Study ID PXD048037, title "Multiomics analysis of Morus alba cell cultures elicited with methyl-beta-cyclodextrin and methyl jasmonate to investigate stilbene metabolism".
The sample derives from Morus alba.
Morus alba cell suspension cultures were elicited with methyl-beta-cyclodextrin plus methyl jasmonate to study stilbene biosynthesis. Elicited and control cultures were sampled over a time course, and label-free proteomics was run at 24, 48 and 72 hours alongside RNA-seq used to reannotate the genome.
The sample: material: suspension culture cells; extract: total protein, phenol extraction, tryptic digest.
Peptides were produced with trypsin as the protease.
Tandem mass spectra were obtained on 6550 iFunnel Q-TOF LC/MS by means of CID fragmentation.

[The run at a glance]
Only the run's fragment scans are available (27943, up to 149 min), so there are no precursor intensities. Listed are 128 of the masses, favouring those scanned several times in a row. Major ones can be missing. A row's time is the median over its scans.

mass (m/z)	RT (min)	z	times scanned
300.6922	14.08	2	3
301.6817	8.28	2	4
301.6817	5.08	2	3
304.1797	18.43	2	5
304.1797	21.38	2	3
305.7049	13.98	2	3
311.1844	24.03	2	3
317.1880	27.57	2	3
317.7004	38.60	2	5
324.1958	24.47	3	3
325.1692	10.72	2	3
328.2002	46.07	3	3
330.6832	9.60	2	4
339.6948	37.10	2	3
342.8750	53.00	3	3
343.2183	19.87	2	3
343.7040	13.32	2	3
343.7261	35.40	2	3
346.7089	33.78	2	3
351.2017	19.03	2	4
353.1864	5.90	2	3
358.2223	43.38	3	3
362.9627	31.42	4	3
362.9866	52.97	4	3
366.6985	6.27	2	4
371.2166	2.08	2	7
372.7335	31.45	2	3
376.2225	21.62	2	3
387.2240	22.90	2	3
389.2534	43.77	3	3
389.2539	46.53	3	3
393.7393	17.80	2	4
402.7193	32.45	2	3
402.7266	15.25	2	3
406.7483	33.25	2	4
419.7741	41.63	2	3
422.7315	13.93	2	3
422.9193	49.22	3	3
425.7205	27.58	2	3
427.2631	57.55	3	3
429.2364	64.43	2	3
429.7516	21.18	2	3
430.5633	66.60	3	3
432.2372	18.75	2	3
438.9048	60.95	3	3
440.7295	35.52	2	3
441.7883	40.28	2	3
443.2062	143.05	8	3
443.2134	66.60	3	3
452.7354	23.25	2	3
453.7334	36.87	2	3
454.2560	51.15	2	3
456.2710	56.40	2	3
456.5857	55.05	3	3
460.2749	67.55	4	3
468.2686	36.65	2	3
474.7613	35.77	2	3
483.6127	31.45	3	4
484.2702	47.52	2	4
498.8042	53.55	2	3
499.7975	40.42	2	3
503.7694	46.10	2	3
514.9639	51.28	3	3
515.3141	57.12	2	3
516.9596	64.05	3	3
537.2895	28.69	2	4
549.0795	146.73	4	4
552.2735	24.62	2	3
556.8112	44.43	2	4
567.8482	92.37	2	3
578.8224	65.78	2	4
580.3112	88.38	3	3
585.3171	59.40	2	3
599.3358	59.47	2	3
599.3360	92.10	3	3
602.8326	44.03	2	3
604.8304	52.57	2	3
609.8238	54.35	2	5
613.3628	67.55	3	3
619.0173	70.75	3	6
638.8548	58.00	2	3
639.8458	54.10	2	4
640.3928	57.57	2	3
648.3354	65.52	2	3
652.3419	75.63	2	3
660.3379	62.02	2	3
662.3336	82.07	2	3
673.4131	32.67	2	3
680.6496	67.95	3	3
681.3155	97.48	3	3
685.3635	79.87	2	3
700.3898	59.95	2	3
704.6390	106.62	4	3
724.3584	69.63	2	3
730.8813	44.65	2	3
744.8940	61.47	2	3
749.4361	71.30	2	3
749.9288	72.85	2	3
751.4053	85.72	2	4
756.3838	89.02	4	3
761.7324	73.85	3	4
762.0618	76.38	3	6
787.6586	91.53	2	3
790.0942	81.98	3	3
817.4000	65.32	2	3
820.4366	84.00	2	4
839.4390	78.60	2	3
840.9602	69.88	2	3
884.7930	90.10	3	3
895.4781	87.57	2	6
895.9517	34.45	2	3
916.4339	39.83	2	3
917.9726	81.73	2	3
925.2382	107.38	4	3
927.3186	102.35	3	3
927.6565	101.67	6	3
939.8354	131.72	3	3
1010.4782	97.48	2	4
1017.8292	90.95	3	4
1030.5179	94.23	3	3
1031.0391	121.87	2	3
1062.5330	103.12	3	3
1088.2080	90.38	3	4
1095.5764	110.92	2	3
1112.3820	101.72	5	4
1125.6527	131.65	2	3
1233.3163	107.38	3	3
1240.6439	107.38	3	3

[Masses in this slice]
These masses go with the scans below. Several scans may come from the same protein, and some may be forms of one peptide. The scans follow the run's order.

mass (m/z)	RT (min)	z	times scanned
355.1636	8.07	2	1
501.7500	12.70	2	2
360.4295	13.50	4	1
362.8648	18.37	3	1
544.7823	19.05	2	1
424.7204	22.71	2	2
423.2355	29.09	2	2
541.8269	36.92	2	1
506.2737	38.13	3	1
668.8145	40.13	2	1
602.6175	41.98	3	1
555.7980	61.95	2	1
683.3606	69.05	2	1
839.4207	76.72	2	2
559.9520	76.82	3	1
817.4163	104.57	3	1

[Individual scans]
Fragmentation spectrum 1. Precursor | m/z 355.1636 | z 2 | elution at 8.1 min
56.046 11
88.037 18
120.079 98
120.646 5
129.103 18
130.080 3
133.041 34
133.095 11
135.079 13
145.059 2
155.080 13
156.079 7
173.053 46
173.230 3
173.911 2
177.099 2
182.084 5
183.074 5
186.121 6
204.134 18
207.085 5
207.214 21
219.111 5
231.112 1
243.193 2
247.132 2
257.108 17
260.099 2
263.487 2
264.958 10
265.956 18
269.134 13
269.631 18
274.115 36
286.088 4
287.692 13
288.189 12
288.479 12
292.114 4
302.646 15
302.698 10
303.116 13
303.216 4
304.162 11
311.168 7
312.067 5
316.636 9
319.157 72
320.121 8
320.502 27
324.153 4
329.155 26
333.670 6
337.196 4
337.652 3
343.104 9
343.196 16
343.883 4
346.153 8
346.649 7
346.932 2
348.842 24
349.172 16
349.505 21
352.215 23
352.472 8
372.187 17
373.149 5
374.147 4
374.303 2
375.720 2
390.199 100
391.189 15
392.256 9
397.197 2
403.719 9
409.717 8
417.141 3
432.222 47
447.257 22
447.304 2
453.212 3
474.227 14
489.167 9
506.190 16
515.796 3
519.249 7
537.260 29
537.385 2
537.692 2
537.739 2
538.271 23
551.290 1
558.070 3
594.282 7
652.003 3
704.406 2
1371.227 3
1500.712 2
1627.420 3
Matched peaks:
y2 +GK: 204.134
y3 +D: 319.157
y4 +A: 390.199
y5 +F: 537.260
y5^2: 269.134
y6 +G: 594.282
b2 +DG: 173.053
b3 +F: 320.121
y1-H2O: 129.103
y2-H2O: 186.121
y4-H2O: 372.187
y5-H2O: 519.249
b4-H2O: 373.149
a1: 88.037
a2: 145.059
precursor-H2O^2: 346.153
Imm-F: 120.079
Proposed peptide: DGFADGK
Reliability: near certain, 98%
Source protein: a variant or close relative of Eukaryotic translation initiation factor 5A (L484_013212, W9S3D3, Morus notabilis)

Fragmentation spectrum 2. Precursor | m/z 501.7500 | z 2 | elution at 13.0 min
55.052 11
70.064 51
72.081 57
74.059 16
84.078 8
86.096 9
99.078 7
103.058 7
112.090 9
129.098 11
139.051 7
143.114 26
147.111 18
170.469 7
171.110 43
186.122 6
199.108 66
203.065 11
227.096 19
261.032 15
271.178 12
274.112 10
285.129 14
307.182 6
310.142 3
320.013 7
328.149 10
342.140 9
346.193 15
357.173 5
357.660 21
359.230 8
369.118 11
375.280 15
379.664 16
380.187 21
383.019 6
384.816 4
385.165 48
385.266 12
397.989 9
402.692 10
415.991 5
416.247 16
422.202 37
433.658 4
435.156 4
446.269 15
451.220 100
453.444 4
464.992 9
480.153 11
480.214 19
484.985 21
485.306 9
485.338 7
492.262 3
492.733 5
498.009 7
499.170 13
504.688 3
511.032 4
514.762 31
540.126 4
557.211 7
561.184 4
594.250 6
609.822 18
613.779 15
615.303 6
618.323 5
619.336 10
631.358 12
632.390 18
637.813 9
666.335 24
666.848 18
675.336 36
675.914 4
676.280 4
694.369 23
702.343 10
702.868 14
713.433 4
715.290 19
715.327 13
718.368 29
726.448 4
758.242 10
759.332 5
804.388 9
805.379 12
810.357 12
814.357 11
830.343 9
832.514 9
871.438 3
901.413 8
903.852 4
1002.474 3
Matched peaks:
y4: 446.269
y6 +GD: 618.323
y7 +G: 675.336
y8 +E: 804.388
y8^2: 402.692
y9^2 +P: 451.220
b2 +TP: 199.108
b3 +E: 328.149
b4 +G: 385.165
b6 +GD: 557.211
b8 +SA: 715.290
y2-NH3: 271.178
b3-H2O: 310.142
b9-H2O: 810.357
a1: 74.059
a2: 171.110
a4: 357.173
precursor-H2O^2: 492.733
precursor: 1002.474
Imm-P: 70.064
Imm-L/I: 86.096
Proposed peptide: TPEGGDSALR
Reliability: very likely, 90%
Source protein: Protein vip1 (L484_017758, W9RDT5, Morus notabilis)

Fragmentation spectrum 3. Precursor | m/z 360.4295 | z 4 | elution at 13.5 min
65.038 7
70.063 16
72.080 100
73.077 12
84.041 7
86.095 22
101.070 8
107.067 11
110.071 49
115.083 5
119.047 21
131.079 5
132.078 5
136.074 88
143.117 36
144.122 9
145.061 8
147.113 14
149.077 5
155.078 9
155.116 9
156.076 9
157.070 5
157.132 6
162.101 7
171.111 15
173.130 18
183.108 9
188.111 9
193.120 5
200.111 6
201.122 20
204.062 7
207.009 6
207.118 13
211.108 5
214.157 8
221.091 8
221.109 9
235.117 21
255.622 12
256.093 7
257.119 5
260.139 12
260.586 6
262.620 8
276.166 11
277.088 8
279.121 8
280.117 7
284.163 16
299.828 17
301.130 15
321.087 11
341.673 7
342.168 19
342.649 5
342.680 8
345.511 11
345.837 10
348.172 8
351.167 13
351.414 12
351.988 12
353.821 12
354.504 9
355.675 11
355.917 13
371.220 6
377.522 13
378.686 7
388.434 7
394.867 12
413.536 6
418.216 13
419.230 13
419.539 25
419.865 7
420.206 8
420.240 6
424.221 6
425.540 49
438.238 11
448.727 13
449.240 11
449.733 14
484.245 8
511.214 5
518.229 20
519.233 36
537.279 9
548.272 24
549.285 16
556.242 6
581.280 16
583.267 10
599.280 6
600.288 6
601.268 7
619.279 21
Matched peaks: -
Proposed peptide: unknown

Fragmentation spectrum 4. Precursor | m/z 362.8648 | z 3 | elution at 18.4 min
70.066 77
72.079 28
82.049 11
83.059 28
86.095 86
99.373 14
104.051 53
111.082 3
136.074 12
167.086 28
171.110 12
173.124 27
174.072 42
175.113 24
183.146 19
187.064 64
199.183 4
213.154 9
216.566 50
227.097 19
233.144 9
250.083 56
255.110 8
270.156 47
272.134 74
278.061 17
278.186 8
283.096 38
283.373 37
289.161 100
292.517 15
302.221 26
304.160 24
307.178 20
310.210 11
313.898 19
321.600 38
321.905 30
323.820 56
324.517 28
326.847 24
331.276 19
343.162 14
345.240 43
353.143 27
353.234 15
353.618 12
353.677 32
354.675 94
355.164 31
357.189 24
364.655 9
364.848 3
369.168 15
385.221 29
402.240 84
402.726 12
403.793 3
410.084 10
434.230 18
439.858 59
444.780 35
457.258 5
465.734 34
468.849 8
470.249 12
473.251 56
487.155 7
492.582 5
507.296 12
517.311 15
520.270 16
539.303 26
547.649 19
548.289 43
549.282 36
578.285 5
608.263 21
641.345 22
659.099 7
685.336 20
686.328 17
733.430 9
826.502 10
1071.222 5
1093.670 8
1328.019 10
Matched peaks:
y2 +NR: 289.161
y3 +L: 402.240
y4 +H: 539.303
y4^2: 270.156
b2 +DR: 272.134
b3 +L: 385.221
b4 +Y: 548.289
b5 +H: 685.336
b2-NH3: 255.110
precursor-NH3^3: 357.189
Imm-L/I: 86.095
Imm-Y: 136.074
Proposed peptide: DRLYHLNR
Reliability: near certain, 99%
Source protein: Eukaryotic translation initiation factor 3 subunit D (L484_017733, W9SMB7, Morus notabilis)

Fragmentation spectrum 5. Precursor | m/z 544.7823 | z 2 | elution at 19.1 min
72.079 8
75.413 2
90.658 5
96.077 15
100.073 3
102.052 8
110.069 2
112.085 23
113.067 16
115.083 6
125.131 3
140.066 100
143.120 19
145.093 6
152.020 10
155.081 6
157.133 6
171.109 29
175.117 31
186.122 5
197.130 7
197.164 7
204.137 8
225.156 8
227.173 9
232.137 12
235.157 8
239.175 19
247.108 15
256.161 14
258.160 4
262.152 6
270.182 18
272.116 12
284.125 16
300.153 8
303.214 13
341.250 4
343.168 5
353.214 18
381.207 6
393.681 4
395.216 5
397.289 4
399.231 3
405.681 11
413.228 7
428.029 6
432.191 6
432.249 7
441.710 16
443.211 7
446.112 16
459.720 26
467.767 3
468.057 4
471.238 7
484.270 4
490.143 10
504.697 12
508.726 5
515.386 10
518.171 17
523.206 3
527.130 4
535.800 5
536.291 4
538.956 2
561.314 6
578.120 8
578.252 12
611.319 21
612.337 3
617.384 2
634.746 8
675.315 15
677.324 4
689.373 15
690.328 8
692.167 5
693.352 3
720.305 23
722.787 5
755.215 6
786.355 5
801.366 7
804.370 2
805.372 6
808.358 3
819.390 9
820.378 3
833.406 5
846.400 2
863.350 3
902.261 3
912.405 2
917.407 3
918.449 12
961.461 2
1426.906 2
Matched peaks:
y1 +R: 175.117
y2 +K: 303.214
y3 +E: 432.249
y5 +EE: 690.328
y6 +E: 819.390
y7 +V: 918.449
b3 +GIV: 270.182
b4 +E: 399.231
b7 +EEE: 786.355
y6-H2O: 801.366
b4-H2O: 381.207
a2: 143.120
Imm-V: 72.079
Proposed peptide: GIVEEEEKR
Reliability: near certain, 98%
Source protein: Protein vip1 (L484_017758, W9RDT5, Morus notabilis)

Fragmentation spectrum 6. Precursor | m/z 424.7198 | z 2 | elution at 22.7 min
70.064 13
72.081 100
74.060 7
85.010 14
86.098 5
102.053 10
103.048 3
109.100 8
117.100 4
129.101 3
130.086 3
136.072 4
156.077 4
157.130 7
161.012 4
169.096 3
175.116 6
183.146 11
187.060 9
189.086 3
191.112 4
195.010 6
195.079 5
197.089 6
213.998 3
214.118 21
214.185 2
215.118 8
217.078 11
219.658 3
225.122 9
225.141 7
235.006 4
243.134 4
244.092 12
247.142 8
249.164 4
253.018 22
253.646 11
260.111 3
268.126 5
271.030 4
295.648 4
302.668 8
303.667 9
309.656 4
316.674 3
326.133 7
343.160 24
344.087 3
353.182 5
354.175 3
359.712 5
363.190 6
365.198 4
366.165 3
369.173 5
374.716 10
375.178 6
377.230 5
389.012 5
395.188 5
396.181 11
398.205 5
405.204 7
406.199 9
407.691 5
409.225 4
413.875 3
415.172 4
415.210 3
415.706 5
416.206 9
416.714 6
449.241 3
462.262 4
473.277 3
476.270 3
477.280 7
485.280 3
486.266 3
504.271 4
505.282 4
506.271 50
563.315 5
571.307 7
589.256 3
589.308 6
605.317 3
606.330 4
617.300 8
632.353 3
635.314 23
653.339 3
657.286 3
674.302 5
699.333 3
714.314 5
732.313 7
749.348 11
Matched peaks:
y1 +R: 175.116
y3 +SF: 409.225
y4 +P: 506.271
y5 +E: 635.314
y6 +N: 749.348
y6^2: 375.178
b2 +VN: 214.118
b3 +E: 343.160
b6 +PSF: 674.302
y5-H2O: 617.300
b2-NH3: 197.089
b3-NH3: 326.133
b6-NH3: 657.286
precursor-H2O^2: 415.706
precursor-NH3^2: 416.206
Imm-P: 70.064
Imm-V: 72.081
Imm-E: 102.053
Proposed peptide: VNEPSFR
Reliability: very likely, 90%
Source protein: 31 kDa ribonucleoprotein (L484_017695, W9SGL6, Morus notabilis)

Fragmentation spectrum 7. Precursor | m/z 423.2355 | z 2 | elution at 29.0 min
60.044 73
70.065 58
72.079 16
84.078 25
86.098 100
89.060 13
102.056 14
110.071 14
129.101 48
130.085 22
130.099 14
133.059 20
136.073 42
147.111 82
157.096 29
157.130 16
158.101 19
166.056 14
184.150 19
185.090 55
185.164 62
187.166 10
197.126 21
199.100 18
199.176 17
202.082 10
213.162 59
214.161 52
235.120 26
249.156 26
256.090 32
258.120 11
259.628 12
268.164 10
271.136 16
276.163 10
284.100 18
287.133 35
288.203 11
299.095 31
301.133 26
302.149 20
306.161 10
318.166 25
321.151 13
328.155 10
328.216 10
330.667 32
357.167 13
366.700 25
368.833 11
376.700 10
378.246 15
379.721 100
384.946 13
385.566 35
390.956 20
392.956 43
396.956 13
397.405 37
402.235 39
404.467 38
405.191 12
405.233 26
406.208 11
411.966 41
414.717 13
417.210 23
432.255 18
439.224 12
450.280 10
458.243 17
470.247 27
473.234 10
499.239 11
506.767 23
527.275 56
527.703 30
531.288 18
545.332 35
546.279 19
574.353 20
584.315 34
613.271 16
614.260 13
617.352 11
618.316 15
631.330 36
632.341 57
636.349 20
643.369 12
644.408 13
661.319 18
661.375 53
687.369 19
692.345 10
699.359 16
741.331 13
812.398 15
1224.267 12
Matched peaks: -
Proposed peptide: no peptide assigned

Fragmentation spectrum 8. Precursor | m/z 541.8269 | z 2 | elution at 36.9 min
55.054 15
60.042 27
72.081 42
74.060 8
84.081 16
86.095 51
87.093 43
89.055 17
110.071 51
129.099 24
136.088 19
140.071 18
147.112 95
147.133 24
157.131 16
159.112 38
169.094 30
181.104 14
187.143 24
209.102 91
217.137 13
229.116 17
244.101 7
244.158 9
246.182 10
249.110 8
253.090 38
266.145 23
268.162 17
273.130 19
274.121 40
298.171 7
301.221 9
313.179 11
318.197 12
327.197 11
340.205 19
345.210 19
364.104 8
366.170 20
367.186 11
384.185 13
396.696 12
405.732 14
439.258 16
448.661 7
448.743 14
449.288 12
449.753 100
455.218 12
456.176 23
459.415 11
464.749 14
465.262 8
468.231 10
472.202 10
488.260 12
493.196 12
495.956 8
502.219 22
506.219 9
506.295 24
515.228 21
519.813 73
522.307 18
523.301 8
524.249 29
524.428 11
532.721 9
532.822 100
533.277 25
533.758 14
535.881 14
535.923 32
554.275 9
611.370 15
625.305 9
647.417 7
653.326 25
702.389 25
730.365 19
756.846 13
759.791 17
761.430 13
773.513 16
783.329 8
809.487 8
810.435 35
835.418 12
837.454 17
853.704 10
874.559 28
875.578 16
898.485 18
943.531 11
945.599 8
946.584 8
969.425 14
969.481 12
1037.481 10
Matched peaks:
y1 +K: 147.112
y2 +V: 246.182
y7: 773.513
y8 +T: 874.559
y9 +A: 945.599
b2 +HA: 209.102
b5 +TLV: 522.307
b6^2 +L: 318.197
precursor-H2O^2: 532.822
Imm-V: 72.081
Imm-T: 74.060
Imm-K-NH3: 84.081
Imm-L/I: 86.095
Imm-H: 110.071
Proposed peptide: HATLVLTTVK
Reliability: very likely, 90%
Source protein: Prolyl endopeptidase (L484_026483, W9QZ00, Morus notabilis)

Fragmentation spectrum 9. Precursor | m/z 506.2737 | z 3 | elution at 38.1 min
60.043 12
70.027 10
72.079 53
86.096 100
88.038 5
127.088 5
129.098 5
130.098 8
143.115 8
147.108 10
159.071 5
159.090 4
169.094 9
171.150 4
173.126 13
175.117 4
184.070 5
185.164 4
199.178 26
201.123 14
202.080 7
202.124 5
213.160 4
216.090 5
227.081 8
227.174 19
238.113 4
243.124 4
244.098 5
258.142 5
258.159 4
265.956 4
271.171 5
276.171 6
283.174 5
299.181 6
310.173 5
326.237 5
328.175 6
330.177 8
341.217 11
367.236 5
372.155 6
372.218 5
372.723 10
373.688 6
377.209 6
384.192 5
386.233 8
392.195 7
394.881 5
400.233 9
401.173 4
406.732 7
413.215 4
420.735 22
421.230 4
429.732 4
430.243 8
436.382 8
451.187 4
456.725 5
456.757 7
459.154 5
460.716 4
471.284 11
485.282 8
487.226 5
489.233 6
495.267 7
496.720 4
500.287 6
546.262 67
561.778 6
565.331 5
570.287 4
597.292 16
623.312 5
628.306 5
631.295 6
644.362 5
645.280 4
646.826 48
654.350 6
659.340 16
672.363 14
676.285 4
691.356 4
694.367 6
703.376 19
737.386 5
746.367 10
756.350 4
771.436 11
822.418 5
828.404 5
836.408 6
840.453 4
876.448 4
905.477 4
Matched peaks:
y1 +R: 175.117
y4 +ANE: 489.233
y5 +G: 546.262
y6 +L: 659.340
y6^2: 330.177
y7 +S: 746.367
y7^2: 373.688
b2 +TV: 201.123
b3 +K[+43.0058]: 372.218
b4 +V: 471.284
b6 +SN: 672.363
b7 +V: 771.436
b8^2 +S: 429.732
y3-NH3: 401.173
y8-NH3: 828.404
b6-H2O: 654.350
b6-NH3^2: 328.175
b7-H2O^2: 377.209
b8-H2O: 840.453
b8-H2O^2: 420.735
b8-NH3^2: 421.230
a2: 173.126
a6: 644.362
int SN-H2O: 184.070
int SN: 202.080
int SLG: 258.142
Imm-S: 60.043
Imm-V: 72.079
Imm-L/I: 86.096
b2 M+1: 202.124
Proposed peptide: TVK[+43.0058]VSNVSLGANER
Reliability: very likely, 85%
Source protein: Protein vip1 (L484_017758, W9RDT5, Morus notabilis)

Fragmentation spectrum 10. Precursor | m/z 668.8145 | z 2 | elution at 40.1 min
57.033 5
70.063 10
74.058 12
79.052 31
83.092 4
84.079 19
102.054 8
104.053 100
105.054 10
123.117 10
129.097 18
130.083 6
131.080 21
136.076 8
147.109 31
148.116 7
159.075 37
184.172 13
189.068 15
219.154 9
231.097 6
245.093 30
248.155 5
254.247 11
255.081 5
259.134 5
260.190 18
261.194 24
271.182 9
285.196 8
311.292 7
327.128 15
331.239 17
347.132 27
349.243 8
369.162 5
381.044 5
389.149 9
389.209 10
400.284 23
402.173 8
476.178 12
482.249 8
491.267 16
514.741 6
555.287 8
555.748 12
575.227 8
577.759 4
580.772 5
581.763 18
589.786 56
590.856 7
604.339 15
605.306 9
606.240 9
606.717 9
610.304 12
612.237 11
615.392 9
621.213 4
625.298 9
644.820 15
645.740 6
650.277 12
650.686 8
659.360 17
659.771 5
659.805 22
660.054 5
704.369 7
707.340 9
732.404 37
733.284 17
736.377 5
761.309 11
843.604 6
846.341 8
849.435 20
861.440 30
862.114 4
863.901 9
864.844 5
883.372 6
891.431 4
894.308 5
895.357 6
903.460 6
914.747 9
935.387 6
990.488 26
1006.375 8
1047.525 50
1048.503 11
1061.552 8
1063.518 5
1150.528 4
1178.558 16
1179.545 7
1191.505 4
Matched peaks:
y3 +ALK: 331.239
y4 +C[+57.0215]: 491.267
y5 +I: 604.339
y6 +Q: 732.404
y7 +E: 861.440
y8 +E: 990.488
y9 +G: 1047.525
y10 +M: 1178.558
y10^2: 589.786
y11^2 +A: 625.298
b2 +SA: 159.075
b4 +MG: 347.132
b5 +E: 476.178
b7 +EQ: 733.284
y10-H2O^2: 580.772
a2: 131.080
precursor-H2O^2: 659.805
int AMGE: 389.149
Imm-E: 102.054
Imm-M: 104.053
Proposed peptide: SAMGEEQIC[+57.0215]ALK
Reliability: near certain, 99%
Source protein: Eukaryotic translation initiation factor 5A (L484_013212, W9S3D3, Morus notabilis)

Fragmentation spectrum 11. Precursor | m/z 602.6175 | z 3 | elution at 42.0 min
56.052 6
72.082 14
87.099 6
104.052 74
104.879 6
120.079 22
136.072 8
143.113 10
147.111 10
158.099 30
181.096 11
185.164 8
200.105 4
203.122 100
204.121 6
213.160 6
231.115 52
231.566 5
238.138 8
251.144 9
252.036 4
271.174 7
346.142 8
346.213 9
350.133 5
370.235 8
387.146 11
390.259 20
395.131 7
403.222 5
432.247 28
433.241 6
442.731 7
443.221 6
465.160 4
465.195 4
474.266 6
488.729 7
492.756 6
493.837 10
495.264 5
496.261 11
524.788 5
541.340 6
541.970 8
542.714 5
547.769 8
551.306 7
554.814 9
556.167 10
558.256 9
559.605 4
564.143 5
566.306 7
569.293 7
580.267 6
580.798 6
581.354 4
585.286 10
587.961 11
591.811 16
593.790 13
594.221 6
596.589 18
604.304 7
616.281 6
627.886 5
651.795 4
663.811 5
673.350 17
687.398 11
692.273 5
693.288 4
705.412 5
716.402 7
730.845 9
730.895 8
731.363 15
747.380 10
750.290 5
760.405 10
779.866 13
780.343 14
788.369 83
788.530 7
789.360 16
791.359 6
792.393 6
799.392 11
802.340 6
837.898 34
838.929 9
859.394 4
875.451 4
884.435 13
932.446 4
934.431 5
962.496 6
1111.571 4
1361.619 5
Matched peaks:
y1 +K: 147.111
y4 +SPT: 432.247
y7 +LSD: 747.380
y8 +H: 884.435
y8^2: 442.731
y10 +QV: 1111.571
y11^2 +A: 591.811
y12^2 +Y: 673.350
y13^2 +D: 730.845
y14^2 +D: 788.369
y15^2 +V: 837.898
b2 +MV: 231.115
b3 +D: 346.142
y10-NH3^2: 547.769
y14-NH3^2: 779.866
a2: 203.122
int DYA: 350.133
int DDYA: 465.160
Imm-V: 72.082
Imm-M: 104.052
Proposed peptide: MVDDYAQVHLSDSPTK
Reliability: near certain, 99%
Source protein: Protein vip1 (L484_017758, W9RDT5, Morus notabilis)

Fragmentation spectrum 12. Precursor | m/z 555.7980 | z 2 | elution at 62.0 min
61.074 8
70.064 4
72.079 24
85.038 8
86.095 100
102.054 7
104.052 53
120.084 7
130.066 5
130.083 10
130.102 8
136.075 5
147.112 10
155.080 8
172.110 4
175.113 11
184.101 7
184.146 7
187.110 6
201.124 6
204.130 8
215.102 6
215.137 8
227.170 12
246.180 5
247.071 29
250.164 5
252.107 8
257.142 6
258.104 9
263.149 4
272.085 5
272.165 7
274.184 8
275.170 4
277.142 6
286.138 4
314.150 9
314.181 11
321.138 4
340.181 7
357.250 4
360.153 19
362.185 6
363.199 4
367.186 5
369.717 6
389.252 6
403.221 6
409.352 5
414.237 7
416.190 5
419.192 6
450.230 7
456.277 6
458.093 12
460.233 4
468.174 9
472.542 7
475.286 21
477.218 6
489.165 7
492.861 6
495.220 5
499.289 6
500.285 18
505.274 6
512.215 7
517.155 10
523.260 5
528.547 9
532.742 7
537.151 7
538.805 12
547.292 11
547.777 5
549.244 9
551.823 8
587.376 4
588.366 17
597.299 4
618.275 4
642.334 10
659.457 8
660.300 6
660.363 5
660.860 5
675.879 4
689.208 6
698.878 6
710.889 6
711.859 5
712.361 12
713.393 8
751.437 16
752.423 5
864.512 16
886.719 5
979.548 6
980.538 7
Matched peaks:
y1 +K: 147.112
y2 +Q: 275.170
y4 +LS: 475.286
y5 +L: 588.366
y6 +Y: 751.437
y7 +L: 864.512
y8 +D: 979.548
b2 +MD: 247.071
b3 +L: 360.153
precursor-NH3^2: 547.292
Imm-L/I: 86.095
Imm-M: 104.052
Imm-Y: 136.075
Proposed peptide: MDLYLLSQK
Reliability: near certain, 99%
Source protein: Dihydrolipoamide acetyltransferase component of pyruvate dehydrogenase complex (L484_016376, W9RW48, Morus notabilis)

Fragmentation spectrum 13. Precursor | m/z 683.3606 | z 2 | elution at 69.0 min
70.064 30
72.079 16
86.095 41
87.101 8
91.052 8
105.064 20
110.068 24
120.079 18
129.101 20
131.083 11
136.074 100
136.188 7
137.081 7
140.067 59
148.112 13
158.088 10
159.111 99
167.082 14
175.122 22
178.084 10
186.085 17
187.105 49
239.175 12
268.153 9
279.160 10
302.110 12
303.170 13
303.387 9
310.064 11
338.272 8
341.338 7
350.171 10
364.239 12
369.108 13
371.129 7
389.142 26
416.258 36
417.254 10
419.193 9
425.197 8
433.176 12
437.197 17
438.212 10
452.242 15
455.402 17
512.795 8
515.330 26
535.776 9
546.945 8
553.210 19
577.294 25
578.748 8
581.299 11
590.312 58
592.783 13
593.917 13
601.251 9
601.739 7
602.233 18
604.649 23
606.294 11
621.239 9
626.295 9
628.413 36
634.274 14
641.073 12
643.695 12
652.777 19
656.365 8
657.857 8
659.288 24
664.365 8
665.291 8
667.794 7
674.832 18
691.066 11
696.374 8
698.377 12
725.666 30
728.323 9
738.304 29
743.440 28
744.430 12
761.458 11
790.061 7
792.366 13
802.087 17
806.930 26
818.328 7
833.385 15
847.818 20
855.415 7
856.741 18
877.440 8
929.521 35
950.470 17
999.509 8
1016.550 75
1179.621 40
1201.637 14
Matched peaks:
y1 +R: 175.122
y3 +IQ: 416.258
y4 +V: 515.330
y5 +I: 628.413
y6 +D: 743.440
y7 +W: 929.521
y8 +S: 1016.550
y9 +Y: 1179.621
y9^2: 590.312
b2 +SV: 187.105
b3 +Y: 350.171
b4 +S: 437.197
b6 +WD: 738.304
b8 +IV: 950.470
y8-NH3: 999.509
y9-H2O^2: 581.299
b4-H2O: 419.193
b7-H2O: 833.385
a2: 159.111
Imm-V: 72.079
Imm-L/I: 86.095
Imm-Y: 136.074
Proposed peptide: SVYSWDIVIQR
Reliability: near certain, 99%
Source protein: Eukaryotic translation initiation factor 3 subunit D (L484_017733, W9SMB7, Morus notabilis)

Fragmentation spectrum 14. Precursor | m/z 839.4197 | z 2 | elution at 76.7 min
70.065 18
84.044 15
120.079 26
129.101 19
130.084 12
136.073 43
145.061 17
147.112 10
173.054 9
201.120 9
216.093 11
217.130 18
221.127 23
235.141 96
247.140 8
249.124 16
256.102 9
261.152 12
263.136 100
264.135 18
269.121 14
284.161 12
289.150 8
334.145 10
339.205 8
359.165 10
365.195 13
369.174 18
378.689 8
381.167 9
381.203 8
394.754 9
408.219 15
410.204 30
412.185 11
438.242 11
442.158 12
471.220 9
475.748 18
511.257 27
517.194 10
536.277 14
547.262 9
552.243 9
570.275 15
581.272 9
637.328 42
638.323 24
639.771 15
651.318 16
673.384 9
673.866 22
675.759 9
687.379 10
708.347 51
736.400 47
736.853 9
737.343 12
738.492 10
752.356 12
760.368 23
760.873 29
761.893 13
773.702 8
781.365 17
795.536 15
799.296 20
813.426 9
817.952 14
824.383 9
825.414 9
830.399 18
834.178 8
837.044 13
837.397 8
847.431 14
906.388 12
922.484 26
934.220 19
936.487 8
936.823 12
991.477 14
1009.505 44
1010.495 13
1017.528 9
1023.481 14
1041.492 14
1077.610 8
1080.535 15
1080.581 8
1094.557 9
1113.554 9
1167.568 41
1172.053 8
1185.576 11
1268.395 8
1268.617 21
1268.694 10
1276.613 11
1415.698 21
Matched peaks:
y1 +K: 147.112
y2 +N: 261.152
y3 +F: 408.219
y5 +GA: 536.277
y6 +T: 637.328
y7 +V: 736.400
y8 +W: 922.484
y9 +S: 1009.505
y10 +A: 1080.535
y11 +S: 1167.568
y12 +T: 1268.617
y13 +F: 1415.698
y13^2: 708.347
b2 +YV: 263.136
b3 +F: 410.204
b4 +T: 511.257
b9: 1041.492
y1-H2O: 129.101
y1-NH3: 130.084
y9-H2O: 991.477
b6-H2O: 651.318
b9-H2O: 1023.481
a2: 235.141
precursor-H2O^2: 830.399
int FT-CO: 221.127
int VF: 247.140
int FT: 249.124
Imm-F: 120.079
Imm-Y: 136.073
Proposed peptide: YVFTSASWVTGAFNK
Reliability: near certain, 99%
Source protein: Protein vip1 (L484_017758, W9RDT5, Morus notabilis)

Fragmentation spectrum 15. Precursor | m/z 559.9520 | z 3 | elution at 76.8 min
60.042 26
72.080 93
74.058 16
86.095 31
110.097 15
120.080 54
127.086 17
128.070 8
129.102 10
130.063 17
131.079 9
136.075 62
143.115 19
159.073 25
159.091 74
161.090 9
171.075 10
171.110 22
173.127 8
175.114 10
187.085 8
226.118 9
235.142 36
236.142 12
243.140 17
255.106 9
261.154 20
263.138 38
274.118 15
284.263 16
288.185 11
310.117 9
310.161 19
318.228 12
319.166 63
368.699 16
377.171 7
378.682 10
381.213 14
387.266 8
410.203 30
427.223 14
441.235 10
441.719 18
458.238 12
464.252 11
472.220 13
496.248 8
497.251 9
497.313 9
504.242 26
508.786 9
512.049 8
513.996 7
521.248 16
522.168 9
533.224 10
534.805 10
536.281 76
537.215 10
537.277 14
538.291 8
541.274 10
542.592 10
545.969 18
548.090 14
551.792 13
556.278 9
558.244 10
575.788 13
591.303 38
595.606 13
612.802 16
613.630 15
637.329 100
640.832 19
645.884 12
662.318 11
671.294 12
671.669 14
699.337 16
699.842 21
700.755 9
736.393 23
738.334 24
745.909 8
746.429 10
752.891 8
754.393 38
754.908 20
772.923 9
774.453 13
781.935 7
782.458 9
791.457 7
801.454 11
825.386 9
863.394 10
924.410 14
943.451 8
The same neutral mass as scan 14, in a different charge state and at about the same time. Shared peaks include that scan's b2, b3, y2, y5, y6 and y7.
Matched peaks:
y2 +NK: 261.154
y2^2: 131.079
y5 +GAF: 536.281
y6 +T: 637.329
y6^2: 319.166
y7 +V: 736.393
y7^2: 368.699
b2 +YV: 263.138
b3 +F: 410.203
y1-H2O: 129.102
y6-H2O^2: 310.161
y9-H2O^2: 496.248
y11-NH3^2: 575.788
y13-H2O^2: 699.337
y13-NH3^2: 699.842
b7-H2O: 738.334
b8-H2O: 924.410
a2: 235.142
int SW: 274.118
Imm-V: 72.080
Imm-F: 120.080
Imm-Y: 136.075
Imm-W: 159.091
Proposed peptide: YVFTSASWVTGAFNK
Reliability: very likely, 90%
Source protein: Protein vip1 (L484_017758, W9RDT5, Morus notabilis)

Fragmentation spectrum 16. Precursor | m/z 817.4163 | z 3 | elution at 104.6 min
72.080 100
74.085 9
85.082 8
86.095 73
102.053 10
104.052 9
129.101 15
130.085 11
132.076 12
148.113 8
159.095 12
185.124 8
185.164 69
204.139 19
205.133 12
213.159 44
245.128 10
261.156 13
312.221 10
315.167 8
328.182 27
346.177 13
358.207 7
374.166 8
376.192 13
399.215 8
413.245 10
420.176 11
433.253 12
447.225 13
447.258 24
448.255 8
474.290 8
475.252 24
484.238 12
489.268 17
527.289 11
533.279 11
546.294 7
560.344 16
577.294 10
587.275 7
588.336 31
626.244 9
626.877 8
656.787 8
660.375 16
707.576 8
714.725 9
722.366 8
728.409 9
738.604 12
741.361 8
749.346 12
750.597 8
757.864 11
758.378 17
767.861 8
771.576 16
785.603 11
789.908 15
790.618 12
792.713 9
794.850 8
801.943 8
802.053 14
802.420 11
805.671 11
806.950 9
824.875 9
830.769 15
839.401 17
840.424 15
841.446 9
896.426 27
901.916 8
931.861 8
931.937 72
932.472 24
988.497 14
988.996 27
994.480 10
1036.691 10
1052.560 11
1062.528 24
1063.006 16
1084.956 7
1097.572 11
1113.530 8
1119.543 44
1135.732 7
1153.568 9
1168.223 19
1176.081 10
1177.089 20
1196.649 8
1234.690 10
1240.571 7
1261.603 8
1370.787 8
Matched peaks:
y8: 840.424
y10 +LV: 1052.560
y13^2 +DEF: 722.366
y14^2 +A: 757.864
y15^2 +Y: 839.401
y16^2 +N: 896.426
y17^2 +A: 931.937
y18^2 +L: 988.497
y20^2 +DF: 1119.543
y21^2 +L: 1176.081
b2 +VL: 213.159
b3 +D: 328.182
b4 +F: 475.252
b5 +L: 588.336
y1-H2O: 129.101
y1-NH3: 130.085
y3-H2O: 315.167
y14-NH3^2: 749.346
a2: 185.164
a4: 447.258
a5: 560.344
int FL: 261.156
int LDFL: 489.268
Imm-V: 72.080
Imm-L/I: 86.095
Imm-E: 102.053
y18^2 M+1: 988.996
Proposed peptide: VLDFLANYADEFLVHGVDVEGK
Reliability: near certain, 99%
Source protein: 1-(5-phosphoribosyl)-5-[(5-phosphoribosylamino)methylideneamino] imidazole-4-carboxamide isomerase HISN3, chloroplastic (L484_015384, W9RG35, Morus notabilis)

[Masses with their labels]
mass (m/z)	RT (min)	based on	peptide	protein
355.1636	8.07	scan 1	DGFADGK	a variant or close relative of Eukaryotic translation initiation factor 5A (W9S3D3)
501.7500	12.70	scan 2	TPEGGDSALR	Protein vip1 (W9RDT5)
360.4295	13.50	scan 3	unassigned	-
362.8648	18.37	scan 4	DRLYHLNR	Eukaryotic translation initiation factor 3 subunit D (W9SMB7)
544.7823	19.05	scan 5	GIVEEEEKR	Protein vip1 (W9RDT5)
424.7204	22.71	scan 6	VNEPSFR	31 kDa ribonucleoprotein (W9SGL6)
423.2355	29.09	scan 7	unassigned	-
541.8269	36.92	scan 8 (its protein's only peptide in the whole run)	HATLVLTTVK	Prolyl endopeptidase (W9QZ00) (rests on one peptide)
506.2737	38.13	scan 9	TVK[+43.0058]VSNVSLGANER	Protein vip1 (W9RDT5)
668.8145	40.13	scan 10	SAMGEEQIC[+57.0215]ALK	Eukaryotic translation initiation factor 5A (W9S3D3)
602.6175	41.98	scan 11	MVDDYAQVHLSDSPTK	Protein vip1 (W9RDT5)
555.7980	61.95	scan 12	MDLYLLSQK	Dihydrolipoamide acetyltransferase component of pyruvate dehydrogenase complex (W9RW48)
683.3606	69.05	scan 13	SVYSWDIVIQR	Eukaryotic translation initiation factor 3 subunit D (W9SMB7)
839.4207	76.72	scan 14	YVFTSASWVTGAFNK	Protein vip1 (W9RDT5)
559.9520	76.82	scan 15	YVFTSASWVTGAFNK	Protein vip1 (W9RDT5)
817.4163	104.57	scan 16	VLDFLANYADEFLVHGVDVEGK	1-(5-phosphoribosyl)-5-[(5-phosphoribosylamino)methylideneamino] imidazole-4-carboxamide isomerase HISN3, chloroplastic (W9RG35)

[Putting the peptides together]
- Scans 1 and 10: 2 peptides of Eukaryotic translation initiation factor 5A (L484_013212, W9S3D3, Morus notabilis) or of its close relatives.
- Scans 2, 5, 9, 11, 14 and 15: 5 peptides of Protein vip1 (L484_017758, W9RDT5, Morus notabilis). These scans cover residues 15-28, 105-114, 215-229, 246-254 and 256-271 of its 291 residues.
- Scans 4 and 13: 2 peptides of Eukaryotic translation initiation factor 3 subunit D (L484_017733, W9SMB7, Morus notabilis). These scans cover residues 718-725 and 817-827 of its 1120 residues.